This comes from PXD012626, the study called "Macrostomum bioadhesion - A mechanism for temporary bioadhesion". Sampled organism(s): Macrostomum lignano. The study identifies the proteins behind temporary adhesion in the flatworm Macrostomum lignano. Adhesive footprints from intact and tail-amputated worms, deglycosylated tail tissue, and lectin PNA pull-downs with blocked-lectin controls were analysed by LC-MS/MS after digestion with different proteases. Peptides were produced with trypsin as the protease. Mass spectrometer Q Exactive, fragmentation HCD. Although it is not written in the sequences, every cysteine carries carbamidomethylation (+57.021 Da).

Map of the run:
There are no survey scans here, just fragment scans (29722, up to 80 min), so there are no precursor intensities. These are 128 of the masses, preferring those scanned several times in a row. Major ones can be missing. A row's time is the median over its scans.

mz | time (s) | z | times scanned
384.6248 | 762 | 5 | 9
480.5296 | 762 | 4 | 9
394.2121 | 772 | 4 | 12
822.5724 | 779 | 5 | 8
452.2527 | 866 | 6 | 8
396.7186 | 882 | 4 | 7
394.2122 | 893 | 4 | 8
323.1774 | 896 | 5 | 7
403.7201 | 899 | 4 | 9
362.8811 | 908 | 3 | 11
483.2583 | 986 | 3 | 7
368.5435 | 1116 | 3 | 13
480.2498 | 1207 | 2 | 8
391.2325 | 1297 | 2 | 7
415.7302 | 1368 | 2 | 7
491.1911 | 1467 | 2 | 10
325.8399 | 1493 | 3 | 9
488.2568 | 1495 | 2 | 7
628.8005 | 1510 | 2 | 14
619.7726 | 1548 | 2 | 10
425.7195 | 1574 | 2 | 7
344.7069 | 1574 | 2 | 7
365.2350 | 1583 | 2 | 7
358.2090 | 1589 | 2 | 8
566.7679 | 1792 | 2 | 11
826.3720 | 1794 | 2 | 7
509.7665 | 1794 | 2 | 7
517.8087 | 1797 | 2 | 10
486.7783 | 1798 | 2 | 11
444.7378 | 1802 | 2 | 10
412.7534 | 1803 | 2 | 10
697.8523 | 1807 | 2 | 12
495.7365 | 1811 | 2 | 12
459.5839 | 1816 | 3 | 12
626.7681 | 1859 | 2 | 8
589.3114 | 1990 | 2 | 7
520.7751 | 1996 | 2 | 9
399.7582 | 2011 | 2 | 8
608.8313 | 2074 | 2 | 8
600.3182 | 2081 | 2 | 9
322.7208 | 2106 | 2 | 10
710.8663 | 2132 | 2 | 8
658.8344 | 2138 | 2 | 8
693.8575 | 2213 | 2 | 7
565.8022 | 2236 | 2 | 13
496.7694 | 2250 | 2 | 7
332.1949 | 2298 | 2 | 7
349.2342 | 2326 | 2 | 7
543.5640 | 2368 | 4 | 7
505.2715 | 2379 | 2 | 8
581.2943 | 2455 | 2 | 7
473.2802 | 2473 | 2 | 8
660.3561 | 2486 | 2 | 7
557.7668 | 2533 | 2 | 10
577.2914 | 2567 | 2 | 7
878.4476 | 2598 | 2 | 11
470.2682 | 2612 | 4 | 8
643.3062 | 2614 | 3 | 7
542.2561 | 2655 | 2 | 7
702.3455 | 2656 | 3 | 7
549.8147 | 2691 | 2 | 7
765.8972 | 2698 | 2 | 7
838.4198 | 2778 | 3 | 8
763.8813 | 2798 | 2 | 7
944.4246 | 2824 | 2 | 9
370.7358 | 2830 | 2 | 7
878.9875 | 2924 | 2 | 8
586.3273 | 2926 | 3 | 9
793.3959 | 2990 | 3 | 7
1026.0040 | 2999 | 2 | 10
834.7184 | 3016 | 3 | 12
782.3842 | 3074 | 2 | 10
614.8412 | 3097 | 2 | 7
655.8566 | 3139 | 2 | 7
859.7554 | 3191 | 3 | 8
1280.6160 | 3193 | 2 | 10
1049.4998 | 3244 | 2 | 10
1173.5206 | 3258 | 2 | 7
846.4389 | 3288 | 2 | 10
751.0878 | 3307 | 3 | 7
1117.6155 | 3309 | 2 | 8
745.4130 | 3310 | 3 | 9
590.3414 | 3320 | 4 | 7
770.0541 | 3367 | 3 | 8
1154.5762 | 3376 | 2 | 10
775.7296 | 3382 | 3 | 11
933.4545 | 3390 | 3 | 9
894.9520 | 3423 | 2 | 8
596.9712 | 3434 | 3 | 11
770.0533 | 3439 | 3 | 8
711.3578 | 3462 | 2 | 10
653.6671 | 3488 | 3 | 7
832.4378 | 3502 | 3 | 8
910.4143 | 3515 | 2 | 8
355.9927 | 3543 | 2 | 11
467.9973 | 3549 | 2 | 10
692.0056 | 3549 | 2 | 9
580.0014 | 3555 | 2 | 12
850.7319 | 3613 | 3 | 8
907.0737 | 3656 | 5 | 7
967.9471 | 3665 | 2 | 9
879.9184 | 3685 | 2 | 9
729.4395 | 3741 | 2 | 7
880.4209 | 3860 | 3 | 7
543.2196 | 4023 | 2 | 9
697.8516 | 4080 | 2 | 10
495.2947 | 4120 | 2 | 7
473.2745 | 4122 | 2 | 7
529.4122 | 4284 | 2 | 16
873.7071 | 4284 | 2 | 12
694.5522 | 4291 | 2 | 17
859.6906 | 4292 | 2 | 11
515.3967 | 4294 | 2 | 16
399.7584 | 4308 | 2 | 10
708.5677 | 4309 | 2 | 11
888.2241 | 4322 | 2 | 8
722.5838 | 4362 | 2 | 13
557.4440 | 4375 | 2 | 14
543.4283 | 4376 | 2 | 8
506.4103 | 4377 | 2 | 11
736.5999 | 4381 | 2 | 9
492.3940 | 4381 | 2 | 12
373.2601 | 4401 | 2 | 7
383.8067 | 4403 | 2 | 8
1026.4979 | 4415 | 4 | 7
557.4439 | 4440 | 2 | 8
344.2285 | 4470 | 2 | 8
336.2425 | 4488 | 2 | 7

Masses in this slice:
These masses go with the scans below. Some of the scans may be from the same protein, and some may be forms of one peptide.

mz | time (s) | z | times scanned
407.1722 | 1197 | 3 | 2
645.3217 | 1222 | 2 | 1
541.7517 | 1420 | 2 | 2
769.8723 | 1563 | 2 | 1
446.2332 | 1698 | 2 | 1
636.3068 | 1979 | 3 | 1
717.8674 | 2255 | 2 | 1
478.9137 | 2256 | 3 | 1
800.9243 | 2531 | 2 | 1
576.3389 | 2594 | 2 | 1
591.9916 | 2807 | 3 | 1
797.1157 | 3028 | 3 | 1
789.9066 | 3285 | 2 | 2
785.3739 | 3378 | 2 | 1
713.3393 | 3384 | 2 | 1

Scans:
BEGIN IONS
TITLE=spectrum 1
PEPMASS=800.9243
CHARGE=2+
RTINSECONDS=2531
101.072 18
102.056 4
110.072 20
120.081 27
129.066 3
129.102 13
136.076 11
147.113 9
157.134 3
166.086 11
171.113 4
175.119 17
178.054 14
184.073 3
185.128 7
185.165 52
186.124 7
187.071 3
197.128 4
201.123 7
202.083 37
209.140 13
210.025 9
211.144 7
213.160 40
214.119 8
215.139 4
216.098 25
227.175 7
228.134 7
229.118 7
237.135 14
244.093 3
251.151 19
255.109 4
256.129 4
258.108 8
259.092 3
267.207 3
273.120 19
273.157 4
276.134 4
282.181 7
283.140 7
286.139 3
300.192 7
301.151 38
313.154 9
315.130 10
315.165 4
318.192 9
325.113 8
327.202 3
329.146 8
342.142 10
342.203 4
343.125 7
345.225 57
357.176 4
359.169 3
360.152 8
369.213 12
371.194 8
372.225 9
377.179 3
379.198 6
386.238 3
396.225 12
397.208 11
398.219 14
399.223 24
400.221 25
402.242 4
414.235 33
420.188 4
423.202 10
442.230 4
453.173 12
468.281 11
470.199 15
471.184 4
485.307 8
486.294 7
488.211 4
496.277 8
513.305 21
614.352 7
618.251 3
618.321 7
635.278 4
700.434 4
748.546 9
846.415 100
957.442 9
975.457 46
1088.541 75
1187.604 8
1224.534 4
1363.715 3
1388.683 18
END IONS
Proposed peptide: IVSNVIEPMASDGLR (99%)
Peak assignments:
immonium E: 102.06
internal GL: 171.11
y1: 175.12
internal SN-H2O: 184.07
a2: 185.17
internal NV-CO: 186.12
internal SN: 202.08
b2: 213.16
internal NV: 214.12
b3-H2O: 282.18
internal VSN-H2O: 283.14
internal DGL: 286.14
b3: 300.19
internal VSN: 301.15
internal NVI: 327.20
internal VIE: 342.20
y3: 345.23
a4: 386.24
b4-H2O: 396.23
b4-NH3: 397.21
internal VSNV: 400.22
b4: 414.24
a5: 485.31
b5-NH3: 496.28
b5: 513.31
y6: 618.32
y8: 846.42
y9-H2O: 957.44
y9: 975.46
y10: 1088.54
y11: 1187.60
y13: 1388.68

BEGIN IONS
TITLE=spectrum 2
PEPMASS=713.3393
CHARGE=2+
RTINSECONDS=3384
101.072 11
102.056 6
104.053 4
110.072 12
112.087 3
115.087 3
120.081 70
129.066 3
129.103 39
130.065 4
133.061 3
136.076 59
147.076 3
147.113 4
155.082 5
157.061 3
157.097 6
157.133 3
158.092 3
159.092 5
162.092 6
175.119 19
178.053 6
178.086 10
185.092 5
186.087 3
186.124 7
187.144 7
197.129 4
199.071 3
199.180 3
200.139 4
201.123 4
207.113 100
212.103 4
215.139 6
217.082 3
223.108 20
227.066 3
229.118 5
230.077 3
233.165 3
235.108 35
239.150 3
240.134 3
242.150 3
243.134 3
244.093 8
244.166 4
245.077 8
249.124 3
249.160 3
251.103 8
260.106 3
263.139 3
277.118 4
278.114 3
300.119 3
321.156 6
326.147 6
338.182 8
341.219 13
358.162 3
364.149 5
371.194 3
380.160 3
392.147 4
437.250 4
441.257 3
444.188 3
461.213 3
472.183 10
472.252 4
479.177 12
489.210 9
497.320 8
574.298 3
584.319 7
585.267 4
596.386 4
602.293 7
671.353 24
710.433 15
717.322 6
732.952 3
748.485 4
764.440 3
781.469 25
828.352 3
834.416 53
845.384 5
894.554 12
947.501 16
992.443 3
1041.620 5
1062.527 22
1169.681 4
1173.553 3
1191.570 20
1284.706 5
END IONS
Proposed peptide: SFEDIYSFVYR (99%)
Peak assignments:
immonium E: 102.06
immonium R-NH3: 112.09
immonium F: 120.08
immonium Y: 136.08
y1-NH3: 158.09
y1: 175.12
internal DI-CO: 201.12
a2: 207.11
internal ED-CO: 217.08
internal YS-CO: 223.11
internal ED-H2O: 227.07
internal DI: 229.12
b2: 235.11
internal ED: 245.08
internal FE-CO: 249.12
internal YS: 251.10
internal VY: 263.14
internal FE: 277.12
y2-NH3: 321.16
y2: 338.18
internal EDI: 358.16
b3: 364.15
internal FED: 392.15
y3: 437.25
b4: 479.18
y4: 584.32
y5: 671.35
y6: 834.42
y7: 947.50
y8: 1062.53
y9-H2O: 1173.55
y9: 1191.57

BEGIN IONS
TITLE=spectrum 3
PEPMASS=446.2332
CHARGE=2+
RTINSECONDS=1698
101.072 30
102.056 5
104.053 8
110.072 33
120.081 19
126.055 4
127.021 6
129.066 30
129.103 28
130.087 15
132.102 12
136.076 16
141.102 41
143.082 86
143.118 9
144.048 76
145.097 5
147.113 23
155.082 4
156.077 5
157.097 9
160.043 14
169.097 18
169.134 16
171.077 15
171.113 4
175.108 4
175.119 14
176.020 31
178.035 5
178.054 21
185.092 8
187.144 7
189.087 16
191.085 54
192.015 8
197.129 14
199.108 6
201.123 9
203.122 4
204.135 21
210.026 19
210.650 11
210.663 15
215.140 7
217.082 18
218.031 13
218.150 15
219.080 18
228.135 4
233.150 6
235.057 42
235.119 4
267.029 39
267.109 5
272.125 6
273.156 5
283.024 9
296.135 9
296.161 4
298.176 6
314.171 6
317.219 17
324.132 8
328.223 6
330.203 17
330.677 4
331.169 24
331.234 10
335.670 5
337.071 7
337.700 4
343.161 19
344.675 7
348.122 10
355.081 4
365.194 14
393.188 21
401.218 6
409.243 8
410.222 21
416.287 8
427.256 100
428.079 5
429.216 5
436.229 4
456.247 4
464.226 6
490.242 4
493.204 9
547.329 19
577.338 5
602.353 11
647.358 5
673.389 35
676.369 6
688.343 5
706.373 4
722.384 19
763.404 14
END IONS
Proposed peptide: GASEMVLGK (90%)
Peak assignments:
a2: 101.07
immonium E: 102.06
immonium M: 104.05
b2: 129.07
y1-H2O: 129.10
y1-NH3: 130.09
y1: 147.11
y2: 204.14
y3: 317.22
y4: 416.29
y5: 547.33
y6: 676.37
y7: 763.40

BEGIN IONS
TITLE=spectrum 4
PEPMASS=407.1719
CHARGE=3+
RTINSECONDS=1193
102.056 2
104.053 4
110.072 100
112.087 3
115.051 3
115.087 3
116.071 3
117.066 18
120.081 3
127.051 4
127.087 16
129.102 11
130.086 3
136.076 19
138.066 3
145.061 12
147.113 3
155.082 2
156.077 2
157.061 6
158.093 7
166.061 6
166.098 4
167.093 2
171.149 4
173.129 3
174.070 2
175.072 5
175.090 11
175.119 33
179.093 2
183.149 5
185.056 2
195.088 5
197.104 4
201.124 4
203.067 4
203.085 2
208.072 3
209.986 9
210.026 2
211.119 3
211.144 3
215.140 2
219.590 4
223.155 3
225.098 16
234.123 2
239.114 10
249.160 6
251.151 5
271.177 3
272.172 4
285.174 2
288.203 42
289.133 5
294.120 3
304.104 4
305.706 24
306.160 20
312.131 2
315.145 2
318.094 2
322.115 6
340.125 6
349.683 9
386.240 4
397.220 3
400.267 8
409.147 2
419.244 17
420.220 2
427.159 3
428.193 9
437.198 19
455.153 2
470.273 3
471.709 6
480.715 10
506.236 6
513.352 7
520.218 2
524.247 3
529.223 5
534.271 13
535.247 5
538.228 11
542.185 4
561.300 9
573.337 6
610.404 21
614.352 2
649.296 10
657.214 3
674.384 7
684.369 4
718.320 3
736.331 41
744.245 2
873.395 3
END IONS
Proposed peptide: GSDSHSDDIMR (99%)
Peak assignments:
immonium M: 104.05
immonium H: 110.07
immonium R-NH3: 112.09
a2: 117.07
b2-H2O: 127.05
b2: 145.06
y1-NH3: 158.09
internal SD-CO: 175.07
y1: 175.12
internal SD-H2O: 185.06
internal SH-CO: 197.10
internal SD: 203.07
internal SH: 225.10
y2-NH3: 289.13
internal SHS-H2O: 294.12
y2: 306.16
internal SHS: 312.13
internal SDD: 318.09
internal DSH-H2O: 322.12
internal DSH: 340.13
y3: 419.24
internal SDSH: 427.16
y7-H2O 2+: 428.19
y7 2+: 437.20
internal HSDD: 455.15
y8-H2O 2+: 471.71
y8 2+: 480.72
y9-H2O 2+: 529.22
y4: 534.27
y9 2+: 538.23
y5: 649.30
y6-H2O: 718.32
y6: 736.33
y7: 873.40

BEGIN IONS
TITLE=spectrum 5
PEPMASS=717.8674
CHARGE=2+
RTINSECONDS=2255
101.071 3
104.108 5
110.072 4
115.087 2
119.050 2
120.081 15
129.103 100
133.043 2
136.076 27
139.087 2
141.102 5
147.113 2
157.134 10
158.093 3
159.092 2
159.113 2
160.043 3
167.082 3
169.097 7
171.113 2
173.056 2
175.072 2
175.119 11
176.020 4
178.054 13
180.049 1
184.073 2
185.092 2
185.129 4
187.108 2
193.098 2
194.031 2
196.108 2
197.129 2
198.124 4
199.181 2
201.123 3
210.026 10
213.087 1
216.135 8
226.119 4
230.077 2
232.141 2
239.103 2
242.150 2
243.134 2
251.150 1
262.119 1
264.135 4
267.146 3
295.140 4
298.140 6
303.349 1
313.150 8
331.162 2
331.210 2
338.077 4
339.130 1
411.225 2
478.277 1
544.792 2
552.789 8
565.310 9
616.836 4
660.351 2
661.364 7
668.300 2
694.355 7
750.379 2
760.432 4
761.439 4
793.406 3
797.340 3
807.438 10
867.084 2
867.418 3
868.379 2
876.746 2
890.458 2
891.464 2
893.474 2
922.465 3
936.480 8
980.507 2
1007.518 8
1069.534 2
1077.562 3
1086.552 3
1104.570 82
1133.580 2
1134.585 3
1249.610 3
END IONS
Proposed peptide: DSKPAELESFVGR (99%)
Peak assignments:
immonium F: 120.08
y1-NH3: 158.09
a2: 175.07
y1: 175.12
y2: 232.14
internal PAE: 298.14
b3-H2O: 313.15
b3: 331.16
y3: 331.21
internal PAEL: 411.23
y4: 478.28
y10 2+: 552.79
y5: 565.31
y11 2+: 616.84
y12 2+: 660.35
y6: 694.36
y7: 807.44
y8: 936.48
y9: 1007.52
y10-H2O: 1086.55
y10: 1104.57

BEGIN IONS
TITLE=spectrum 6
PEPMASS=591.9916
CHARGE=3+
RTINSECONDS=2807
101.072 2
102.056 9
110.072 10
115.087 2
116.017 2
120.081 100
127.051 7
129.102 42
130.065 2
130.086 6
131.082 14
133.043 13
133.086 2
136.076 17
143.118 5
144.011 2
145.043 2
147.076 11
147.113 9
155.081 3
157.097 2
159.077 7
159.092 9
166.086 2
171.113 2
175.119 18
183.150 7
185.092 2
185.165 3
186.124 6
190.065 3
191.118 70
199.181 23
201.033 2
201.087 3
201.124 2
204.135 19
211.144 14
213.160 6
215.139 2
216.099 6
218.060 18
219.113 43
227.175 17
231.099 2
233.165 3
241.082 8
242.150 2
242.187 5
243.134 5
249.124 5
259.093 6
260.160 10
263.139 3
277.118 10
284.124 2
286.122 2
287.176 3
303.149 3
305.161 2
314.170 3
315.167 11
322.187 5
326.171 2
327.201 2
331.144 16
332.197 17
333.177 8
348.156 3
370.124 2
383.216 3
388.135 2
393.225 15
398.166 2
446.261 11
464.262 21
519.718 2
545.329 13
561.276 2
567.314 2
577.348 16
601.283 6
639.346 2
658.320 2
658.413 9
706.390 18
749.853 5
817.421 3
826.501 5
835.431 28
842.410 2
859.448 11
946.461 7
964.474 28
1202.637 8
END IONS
Proposed peptide: CGILKPGENFLVLEGK (99%)
Peak assignments:
immonium E: 102.06
immonium F: 120.08
y1-H2O: 129.10
y1-NH3: 130.09
a1: 133.04
y1: 147.11
y2-H2O: 186.12
a2: 190.07
y2: 204.14
b2: 218.06
internal PGE: 284.12
a3: 303.15
y3-H2O: 315.17
b3: 331.14
y3: 333.18
internal PGEN: 398.17
y4: 446.26
y5: 545.33
internal PGENFL: 658.32
y6: 658.41
y11: 1202.64

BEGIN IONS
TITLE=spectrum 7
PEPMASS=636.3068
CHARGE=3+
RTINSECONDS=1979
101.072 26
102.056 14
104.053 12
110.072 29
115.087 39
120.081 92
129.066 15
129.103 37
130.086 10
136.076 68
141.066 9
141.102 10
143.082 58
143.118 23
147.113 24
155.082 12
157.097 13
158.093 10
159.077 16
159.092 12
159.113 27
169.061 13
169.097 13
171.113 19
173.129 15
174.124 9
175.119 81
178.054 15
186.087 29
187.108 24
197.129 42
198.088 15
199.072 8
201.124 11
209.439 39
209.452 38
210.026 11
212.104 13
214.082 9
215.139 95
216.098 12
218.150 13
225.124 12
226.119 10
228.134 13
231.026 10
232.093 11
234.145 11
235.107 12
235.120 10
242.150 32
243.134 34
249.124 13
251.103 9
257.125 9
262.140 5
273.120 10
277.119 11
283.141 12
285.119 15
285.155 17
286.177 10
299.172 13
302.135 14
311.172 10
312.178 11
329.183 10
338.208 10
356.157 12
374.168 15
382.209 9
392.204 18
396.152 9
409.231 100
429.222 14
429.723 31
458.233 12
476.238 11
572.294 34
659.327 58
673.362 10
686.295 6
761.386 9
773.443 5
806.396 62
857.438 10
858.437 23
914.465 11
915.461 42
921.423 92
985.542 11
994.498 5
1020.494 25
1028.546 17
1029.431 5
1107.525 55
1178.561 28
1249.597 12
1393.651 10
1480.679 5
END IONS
Proposed peptide: AAVGQSGSAASVDFSYPHR (99%)
Peak assignments:
immonium Q: 101.07
immonium H: 110.07
a2: 115.09
immonium F: 120.08
internal VG-CO: 129.10
immonium Y: 136.08
internal SA-H2O: 141.07
b2: 143.08
internal AV-CO: 143.12
internal VG: 157.10
y1-NH3: 158.09
internal SA: 159.08
internal SV-CO: 159.11
internal SV-H2O: 169.10
internal AV: 171.11
y1: 175.12
internal GQ: 186.09
internal SV: 187.11
internal QS-H2O: 198.09
internal SGS-H2O: 214.08
internal QS: 216.10
internal AVG: 228.13
internal SGS: 232.09
internal FS: 235.11
internal PH: 235.12
b3: 242.15
internal SY: 251.10
internal GQS: 273.12
internal VGQ: 285.16
b4: 299.17
internal SVD: 302.14
y2: 312.18
internal AASV: 329.18
y3-NH3: 392.20
y3: 409.23
y4: 572.29
y5: 659.33
y6: 806.40
y7: 921.42
y8: 1020.49
y9: 1107.53
y10: 1178.56
y11: 1249.60
y13: 1393.65
y14: 1480.68

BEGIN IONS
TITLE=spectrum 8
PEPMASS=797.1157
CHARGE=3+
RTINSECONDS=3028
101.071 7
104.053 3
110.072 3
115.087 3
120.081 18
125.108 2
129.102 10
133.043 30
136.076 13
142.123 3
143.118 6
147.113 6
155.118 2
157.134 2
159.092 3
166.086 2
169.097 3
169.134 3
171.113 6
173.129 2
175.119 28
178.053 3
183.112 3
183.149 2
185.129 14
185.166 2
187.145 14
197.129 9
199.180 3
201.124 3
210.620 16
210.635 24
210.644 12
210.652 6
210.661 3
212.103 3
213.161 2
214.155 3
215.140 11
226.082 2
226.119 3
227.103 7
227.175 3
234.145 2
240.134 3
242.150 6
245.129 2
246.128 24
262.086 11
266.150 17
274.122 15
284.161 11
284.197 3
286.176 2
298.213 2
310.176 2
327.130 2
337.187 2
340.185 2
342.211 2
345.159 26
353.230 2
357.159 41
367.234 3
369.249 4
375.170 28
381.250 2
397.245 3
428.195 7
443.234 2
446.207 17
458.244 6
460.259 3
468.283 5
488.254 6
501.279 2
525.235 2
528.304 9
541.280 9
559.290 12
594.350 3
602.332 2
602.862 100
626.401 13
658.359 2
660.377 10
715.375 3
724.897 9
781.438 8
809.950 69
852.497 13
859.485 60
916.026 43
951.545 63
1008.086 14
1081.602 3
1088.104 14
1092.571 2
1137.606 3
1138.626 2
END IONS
Proposed peptide: LTCIAIVGIEDPVRPEVPAAIR (99%)
Peak assignments:
immonium C(cam): 133.04
internal GI-CO: 143.12
internal IA-CO: 157.13
internal PA: 169.10
internal GI: 171.11
y1: 175.12
internal IA: 185.13
internal IV-CO: 185.17
a2: 187.15
b2-H2O: 197.13
internal IV: 213.16
b2: 215.14
internal PE: 227.10
internal PAA: 240.13
internal CI-CO: 246.13
internal TC: 262.09
internal CI: 274.12
internal AIV: 284.20
internal IAI: 298.21
y3-NH3: 342.21
internal CIA: 345.16
internal PVR: 353.23
b3-H2O: 357.16
b3: 375.17
internal TCIA: 446.21
internal CIAI: 458.24
a4: 460.26
b4: 488.25
b5-H2O: 541.28
b5: 559.29
y11-NH3 2+: 594.35
y11 2+: 602.86
y6: 626.40
y12 2+: 660.38
y13 2+: 724.90
y14 2+: 781.44
y15 2+: 809.95
y8: 852.50
y16 2+: 859.49
y17 2+: 916.03
y18 2+: 951.55
y19 2+: 1008.09
y20 2+: 1088.10
y21 2+: 1138.63

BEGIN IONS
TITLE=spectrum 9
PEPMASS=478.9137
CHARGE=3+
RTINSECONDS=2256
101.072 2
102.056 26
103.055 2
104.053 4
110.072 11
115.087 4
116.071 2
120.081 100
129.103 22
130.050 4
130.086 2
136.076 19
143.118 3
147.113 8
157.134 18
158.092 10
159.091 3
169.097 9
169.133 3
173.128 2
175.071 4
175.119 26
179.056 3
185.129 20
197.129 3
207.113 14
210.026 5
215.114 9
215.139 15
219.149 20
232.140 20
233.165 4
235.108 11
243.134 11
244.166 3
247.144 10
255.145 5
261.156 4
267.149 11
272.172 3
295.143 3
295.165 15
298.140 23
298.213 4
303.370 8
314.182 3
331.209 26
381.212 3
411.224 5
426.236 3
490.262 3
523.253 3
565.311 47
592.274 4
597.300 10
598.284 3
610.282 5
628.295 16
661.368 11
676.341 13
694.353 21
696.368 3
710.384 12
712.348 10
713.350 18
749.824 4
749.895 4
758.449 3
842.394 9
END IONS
The same neutral mass as scan 5, at another charge and at about the same time. Shared peaks include that scan's y1, y2, y3, y5 and y6.
Proposed peptide: DSKPAELESFVGR (99%)
Peak assignments:
immonium E: 102.06
immonium F: 120.08
y1-NH3: 158.09
a2: 175.07
y1: 175.12
y2-NH3: 215.11
y2: 232.14
internal PAE: 298.14
y3-NH3: 314.18
y3: 331.21
internal PAEL: 411.22
internal KPAE: 426.24
y5: 565.31
b6-H2O: 610.28
b6: 628.30
y6-H2O: 676.34
y6: 694.35

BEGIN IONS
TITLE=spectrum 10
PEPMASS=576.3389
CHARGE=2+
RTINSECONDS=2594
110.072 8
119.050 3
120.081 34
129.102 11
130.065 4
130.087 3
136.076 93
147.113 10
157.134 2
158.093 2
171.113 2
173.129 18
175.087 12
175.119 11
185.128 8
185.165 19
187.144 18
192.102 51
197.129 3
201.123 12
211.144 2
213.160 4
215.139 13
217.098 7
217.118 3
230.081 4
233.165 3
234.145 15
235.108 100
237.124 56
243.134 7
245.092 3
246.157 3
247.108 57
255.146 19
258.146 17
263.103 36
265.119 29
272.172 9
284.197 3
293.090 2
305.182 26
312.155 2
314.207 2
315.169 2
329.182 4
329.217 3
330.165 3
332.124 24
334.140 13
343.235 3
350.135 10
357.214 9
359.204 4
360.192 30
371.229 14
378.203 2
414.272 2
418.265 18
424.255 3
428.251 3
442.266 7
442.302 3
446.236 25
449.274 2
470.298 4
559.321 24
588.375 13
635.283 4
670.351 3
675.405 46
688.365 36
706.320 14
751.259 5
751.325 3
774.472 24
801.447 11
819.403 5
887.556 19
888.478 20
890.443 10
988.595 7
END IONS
Proposed peptide: YTLVSGIIASK (99%)
Peak assignments:
y1-H2O: 129.10
y1-NH3: 130.09
immonium Y: 136.08
y1: 147.11
y2-NH3: 217.12
y2: 234.15
a2: 237.12
b2-H2O: 247.11
internal SGI: 258.15
b2: 265.12
internal GII: 284.20
y3: 305.18
internal TLV: 314.21
internal LVSG: 357.21
b3-H2O: 360.19
internal SGII: 371.23
b3: 378.20
y4: 418.27
y6: 588.38
y7: 675.41
y8: 774.47
y9: 887.56
y10: 988.60
Further peaks fit a co-eluting peptide: DFSLEISSPR, 2+, precursor 575.79. Ions: y1 175.12, b2 263.10, y2 272.17, b3 350.14, y3 359.20, y4 446.24, y5 559.32, y6 688.37, y7 801.45, y8 888.48

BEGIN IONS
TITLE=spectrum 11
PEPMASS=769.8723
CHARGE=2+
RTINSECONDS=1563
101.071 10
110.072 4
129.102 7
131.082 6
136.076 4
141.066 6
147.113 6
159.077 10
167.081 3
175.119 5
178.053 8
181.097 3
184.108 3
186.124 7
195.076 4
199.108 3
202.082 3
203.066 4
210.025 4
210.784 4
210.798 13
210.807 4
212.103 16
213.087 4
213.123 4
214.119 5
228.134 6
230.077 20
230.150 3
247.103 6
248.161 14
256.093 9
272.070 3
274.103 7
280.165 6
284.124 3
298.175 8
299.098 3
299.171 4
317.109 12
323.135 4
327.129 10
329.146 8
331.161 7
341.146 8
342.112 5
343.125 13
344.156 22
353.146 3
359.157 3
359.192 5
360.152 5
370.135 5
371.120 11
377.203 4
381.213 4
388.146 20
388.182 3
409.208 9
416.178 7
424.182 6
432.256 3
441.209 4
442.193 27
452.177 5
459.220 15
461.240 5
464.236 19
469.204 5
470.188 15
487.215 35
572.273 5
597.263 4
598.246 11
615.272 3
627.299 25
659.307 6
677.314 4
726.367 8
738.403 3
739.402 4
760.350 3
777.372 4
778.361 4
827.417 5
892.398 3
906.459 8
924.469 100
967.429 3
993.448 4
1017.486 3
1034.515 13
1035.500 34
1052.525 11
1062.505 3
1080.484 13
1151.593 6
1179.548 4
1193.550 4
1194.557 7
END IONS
Proposed peptide: ASDNVQPTVYSETK (99%)
Peak assignments:
immonium Q: 101.07
y1-H2O: 129.10
a2: 131.08
immonium Y: 136.08
b2-H2O: 141.07
y1: 147.11
b2: 159.08
internal PT-H2O: 181.10
internal NV-CO: 186.12
internal PT: 199.11
internal DN-CO: 202.08
internal SD: 203.07
internal NV: 214.12
internal VQ: 228.13
internal DN: 230.08
y2-H2O: 230.15
y2: 248.16
b3-H2O: 256.09
b3: 274.10
internal PTV-H2O: 280.17
internal PTV: 298.18
internal SDN-H2O: 299.10
internal SDN: 317.11
internal DNV: 329.15
y3-H2O: 359.19
a4: 360.15
b4-H2O: 370.14
b4-NH3: 371.12
y3: 377.20
b4: 388.15
internal SDNV: 416.18
a5: 459.22
internal PTVY: 461.24
y4: 464.24
b5-H2O: 469.20
b5-NH3: 470.19
b5: 487.22
b6-H2O: 597.26
b6-NH3: 598.25
b6: 615.27
y5: 627.30
internal PTVYSE: 677.31
y6: 726.37
y7: 827.42
y8-H2O: 906.46
y8: 924.47
y9-H2O: 1034.52
y9-NH3: 1035.50
y9: 1052.53
y10: 1151.59

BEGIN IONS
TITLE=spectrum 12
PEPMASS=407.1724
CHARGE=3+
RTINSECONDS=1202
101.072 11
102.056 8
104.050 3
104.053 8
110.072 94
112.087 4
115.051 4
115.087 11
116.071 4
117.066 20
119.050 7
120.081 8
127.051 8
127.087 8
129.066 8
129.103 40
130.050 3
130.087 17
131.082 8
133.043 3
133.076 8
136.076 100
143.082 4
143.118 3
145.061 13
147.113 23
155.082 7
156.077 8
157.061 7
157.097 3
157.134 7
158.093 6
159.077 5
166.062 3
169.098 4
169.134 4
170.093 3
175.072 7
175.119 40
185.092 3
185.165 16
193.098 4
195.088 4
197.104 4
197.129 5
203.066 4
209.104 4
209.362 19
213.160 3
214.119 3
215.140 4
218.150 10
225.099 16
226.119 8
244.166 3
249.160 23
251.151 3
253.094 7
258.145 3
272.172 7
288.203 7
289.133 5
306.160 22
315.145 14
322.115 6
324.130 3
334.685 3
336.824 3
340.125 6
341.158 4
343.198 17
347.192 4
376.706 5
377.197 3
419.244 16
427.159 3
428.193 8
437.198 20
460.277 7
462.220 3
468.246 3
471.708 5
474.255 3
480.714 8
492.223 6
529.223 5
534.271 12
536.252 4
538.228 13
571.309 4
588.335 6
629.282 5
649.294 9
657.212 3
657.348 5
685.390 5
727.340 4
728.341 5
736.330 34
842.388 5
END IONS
Same precursor as scan 4 and at about the same time. The peaks in common include scan 4's y2, y3, y4, y5, y6, y7 2+, y8 2+ and y9 2+.
Proposed peptide: GSDSHSDDIMR (99%)
Peak assignments:
immonium M: 104.05
immonium H: 110.07
immonium R-NH3: 112.09
a2: 117.07
b2-H2O: 127.05
b2: 145.06
y1-NH3: 158.09
y1: 175.12
y2-NH3: 289.13
y2: 306.16
internal DSH-H2O: 322.12
internal DSH: 340.13
y3: 419.24
internal SDSH: 427.16
y7-H2O 2+: 428.19
y7 2+: 437.20
y8-H2O 2+: 471.71
y8 2+: 480.71
y9-H2O 2+: 529.22
y4: 534.27
y9 2+: 538.23
y5: 649.29
y6: 736.33

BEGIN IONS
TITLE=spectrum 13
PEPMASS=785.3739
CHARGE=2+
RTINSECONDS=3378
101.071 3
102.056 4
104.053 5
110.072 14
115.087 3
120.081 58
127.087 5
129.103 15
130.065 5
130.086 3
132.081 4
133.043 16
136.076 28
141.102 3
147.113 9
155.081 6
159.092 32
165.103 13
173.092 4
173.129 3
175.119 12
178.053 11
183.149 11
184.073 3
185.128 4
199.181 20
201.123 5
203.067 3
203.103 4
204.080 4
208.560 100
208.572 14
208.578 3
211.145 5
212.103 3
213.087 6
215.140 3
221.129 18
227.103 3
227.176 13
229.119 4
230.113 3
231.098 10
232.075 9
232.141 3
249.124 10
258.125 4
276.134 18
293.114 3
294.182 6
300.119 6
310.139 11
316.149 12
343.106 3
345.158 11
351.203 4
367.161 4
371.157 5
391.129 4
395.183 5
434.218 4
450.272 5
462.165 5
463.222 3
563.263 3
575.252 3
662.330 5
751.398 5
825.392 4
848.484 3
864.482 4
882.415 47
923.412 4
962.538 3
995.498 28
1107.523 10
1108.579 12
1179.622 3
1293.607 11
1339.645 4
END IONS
Proposed peptide: TECALLGYVEAMGR (99%)
Peak assignments:
immonium E: 102.06
immonium M: 104.05
immonium C(cam): 133.04
immonium Y: 136.08
y1: 175.12
a2: 203.10
b2-H2O: 213.09
b2: 231.10
y2: 232.14
internal CAL: 345.16
b3: 391.13
y4: 434.22
b4: 462.17
internal YVEA: 463.22
y5: 563.26
b5: 575.25
y6: 662.33
y7: 825.39
y8: 882.42
y9: 995.50
y10: 1108.58
y11: 1179.62
y12: 1339.65

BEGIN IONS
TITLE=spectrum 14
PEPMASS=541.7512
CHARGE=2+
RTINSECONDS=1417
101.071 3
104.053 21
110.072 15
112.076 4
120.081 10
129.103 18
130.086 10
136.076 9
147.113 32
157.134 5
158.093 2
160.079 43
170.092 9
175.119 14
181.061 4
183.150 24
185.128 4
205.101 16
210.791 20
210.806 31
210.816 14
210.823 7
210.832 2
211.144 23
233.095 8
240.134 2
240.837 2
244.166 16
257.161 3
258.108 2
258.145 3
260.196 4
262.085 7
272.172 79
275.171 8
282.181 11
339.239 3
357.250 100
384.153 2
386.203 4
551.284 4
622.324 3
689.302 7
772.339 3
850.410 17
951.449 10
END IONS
Proposed peptide: MTGGNAFEQK (99%)
Peak assignments:
immonium Q: 101.07
immonium M: 104.05
immonium F: 120.08
y1-H2O: 129.10
y1-NH3: 130.09
y1: 147.11
a2: 205.10
b2: 233.10
y2-H2O: 257.16
y2-NH3: 258.15
y2: 275.17
y3-H2O: 386.20
y4: 551.28
y5: 622.32
y8: 850.41
y9: 951.45

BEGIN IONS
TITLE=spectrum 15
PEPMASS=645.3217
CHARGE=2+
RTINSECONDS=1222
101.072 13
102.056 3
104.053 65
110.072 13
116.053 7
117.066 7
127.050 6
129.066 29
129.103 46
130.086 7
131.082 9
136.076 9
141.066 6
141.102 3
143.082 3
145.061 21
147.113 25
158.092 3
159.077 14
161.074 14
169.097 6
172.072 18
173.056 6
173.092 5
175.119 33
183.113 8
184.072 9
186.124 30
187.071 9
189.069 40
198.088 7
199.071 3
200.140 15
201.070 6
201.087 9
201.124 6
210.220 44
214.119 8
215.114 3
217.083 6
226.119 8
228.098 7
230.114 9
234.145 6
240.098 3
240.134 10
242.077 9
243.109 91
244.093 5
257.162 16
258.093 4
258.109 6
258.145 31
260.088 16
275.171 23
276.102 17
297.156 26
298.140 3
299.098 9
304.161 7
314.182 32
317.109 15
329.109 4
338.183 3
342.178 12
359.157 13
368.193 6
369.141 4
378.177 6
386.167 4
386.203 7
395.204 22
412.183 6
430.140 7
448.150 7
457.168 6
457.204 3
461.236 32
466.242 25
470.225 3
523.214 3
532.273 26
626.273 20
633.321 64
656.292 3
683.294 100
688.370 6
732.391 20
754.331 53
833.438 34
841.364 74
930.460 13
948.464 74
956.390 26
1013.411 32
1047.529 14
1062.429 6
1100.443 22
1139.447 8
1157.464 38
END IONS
Proposed peptide: AGNVDTVTAGEQK (99%)
Peak assignments:
a2: 101.07
immonium E: 102.06
b2: 129.07
y1-H2O: 129.10
y1-NH3: 130.09
y1: 147.11
a3: 215.11
internal TAG: 230.11
internal AGE-H2O: 240.10
b3: 243.11
y2-H2O: 257.16
internal AGE: 258.11
y2-NH3: 258.15
y2: 275.17
a4: 314.18
b4: 342.18
internal TAGE: 359.16
internal GNVD: 386.17
y3-H2O: 386.20
b5: 457.20
y4: 461.24
y5: 532.27
y6: 633.32
y7: 732.39
y8: 833.44
y9-H2O: 930.46
y9: 948.46
y10: 1047.53

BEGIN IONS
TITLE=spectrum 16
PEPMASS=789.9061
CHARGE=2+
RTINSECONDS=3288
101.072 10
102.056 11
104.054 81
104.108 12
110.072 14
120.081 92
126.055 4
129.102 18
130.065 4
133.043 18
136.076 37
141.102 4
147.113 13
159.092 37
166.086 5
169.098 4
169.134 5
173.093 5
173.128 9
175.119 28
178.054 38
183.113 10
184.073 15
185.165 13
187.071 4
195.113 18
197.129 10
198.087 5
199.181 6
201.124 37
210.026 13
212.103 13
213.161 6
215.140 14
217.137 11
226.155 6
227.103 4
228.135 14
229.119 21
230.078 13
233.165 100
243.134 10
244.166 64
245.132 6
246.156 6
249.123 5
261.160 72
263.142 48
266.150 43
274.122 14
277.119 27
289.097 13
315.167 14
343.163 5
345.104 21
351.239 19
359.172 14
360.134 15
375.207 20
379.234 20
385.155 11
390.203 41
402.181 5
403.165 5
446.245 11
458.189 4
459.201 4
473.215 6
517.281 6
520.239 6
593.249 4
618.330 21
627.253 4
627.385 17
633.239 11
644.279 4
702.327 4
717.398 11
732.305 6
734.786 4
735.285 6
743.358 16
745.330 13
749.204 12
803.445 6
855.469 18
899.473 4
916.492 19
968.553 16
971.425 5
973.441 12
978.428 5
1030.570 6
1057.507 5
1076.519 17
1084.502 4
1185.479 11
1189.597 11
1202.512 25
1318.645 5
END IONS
Proposed peptide: LFELCQAVTAAMPK (99%)
Peak assignments:
immonium Q: 101.07
immonium E: 102.06
immonium M: 104.05
immonium F: 120.08
y1-H2O: 129.10
immonium C(cam): 133.04
y1: 147.11
y2-H2O: 226.16
a2: 233.17
y2: 244.17
b2: 261.16
internal AAM: 274.12
internal CQA: 360.13
y3: 375.21
internal ELC-H2O: 385.16
b3: 390.20
internal LCQ: 402.18
internal ELC: 403.17
y4: 446.25
internal CQAV: 459.20
internal LCQA: 473.22
y5: 517.28
y6: 618.33
y7: 717.40
y9-NH3: 899.47
y9: 916.49
y10: 1076.52
y12: 1318.65

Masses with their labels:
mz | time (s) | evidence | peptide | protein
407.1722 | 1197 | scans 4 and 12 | GSDSHSDDIMR | Dyp-type peroxidase C-terminal domain-containing protein (A0A267FRU4)
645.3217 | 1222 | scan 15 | AGNVDTVTAGEQK | Calcium-transporting ATPase (A0A267DYY2)
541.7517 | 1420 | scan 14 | MTGGNAFEQK | Dyp-type peroxidase C-terminal domain-containing protein (A0A267FRU4)
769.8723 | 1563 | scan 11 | ASDNVQPTVYSETK | Dyp-type peroxidase C-terminal domain-containing protein (A0A267FRU4)
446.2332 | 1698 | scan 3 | GASEMVLGK | Calcium-transporting ATPase (A0A267DYY2)
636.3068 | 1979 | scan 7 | AAVGQSGSAASVDFSYPHR | Dyp-type peroxidase C-terminal domain-containing protein (A0A267FRU4)
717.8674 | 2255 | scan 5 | DSKPAELESFVGR | Dyp-type peroxidase C-terminal domain-containing protein (A0A267FRU4)
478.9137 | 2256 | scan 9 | DSKPAELESFVGR | Dyp-type peroxidase C-terminal domain-containing protein (A0A267FRU4)
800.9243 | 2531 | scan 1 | IVSNVIEPMASDGLR | Calcium-transporting ATPase (A0A267DYY2)
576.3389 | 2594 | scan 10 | YTLVSGIIASK | Calcium-transporting ATPase (A0A267DYY2)
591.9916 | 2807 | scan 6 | CGILKPGENFLVLEGK | Calcium-transporting ATPase (A0A267DYY2)
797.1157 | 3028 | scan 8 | LTCIAIVGIEDPVRPEVPAAIR | Calcium-transporting ATPase (A0A267DYY2)
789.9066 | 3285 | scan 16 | LFELCQAVTAAMPK | Dyp-type peroxidase C-terminal domain-containing protein (A0A267FRU4)
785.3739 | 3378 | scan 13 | TECALLGYVEAMGR | Calcium-transporting ATPase (A0A267DYY2)
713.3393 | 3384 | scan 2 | SFEDIYSFVYR | Dyp-type peroxidase C-terminal domain-containing protein (A0A267FRU4)

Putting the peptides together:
- Scans 1, 3, 6, 8, 10, 13 and 15: 7 peptides of Calcium-transporting ATPase (BOX15_Mlig032505g1, A0A267DYY2). These scans cover residues 287-299, 528-541, 586-594, 616-630, 669-690, 717-732 and 770-780 of its 1174 residues.
- Scans 2, 4, 5, 7, 9, 11, 12, 14 and 16: 7 peptides of Dyp-type peroxidase C-terminal domain-containing protein (BOX15_Mlig007230g1, A0A267FRU4). These scans cover residues 76-89, 147-165, 191-204, 209-219, 267-279, 299-308 and 352-362 of its 384 residues.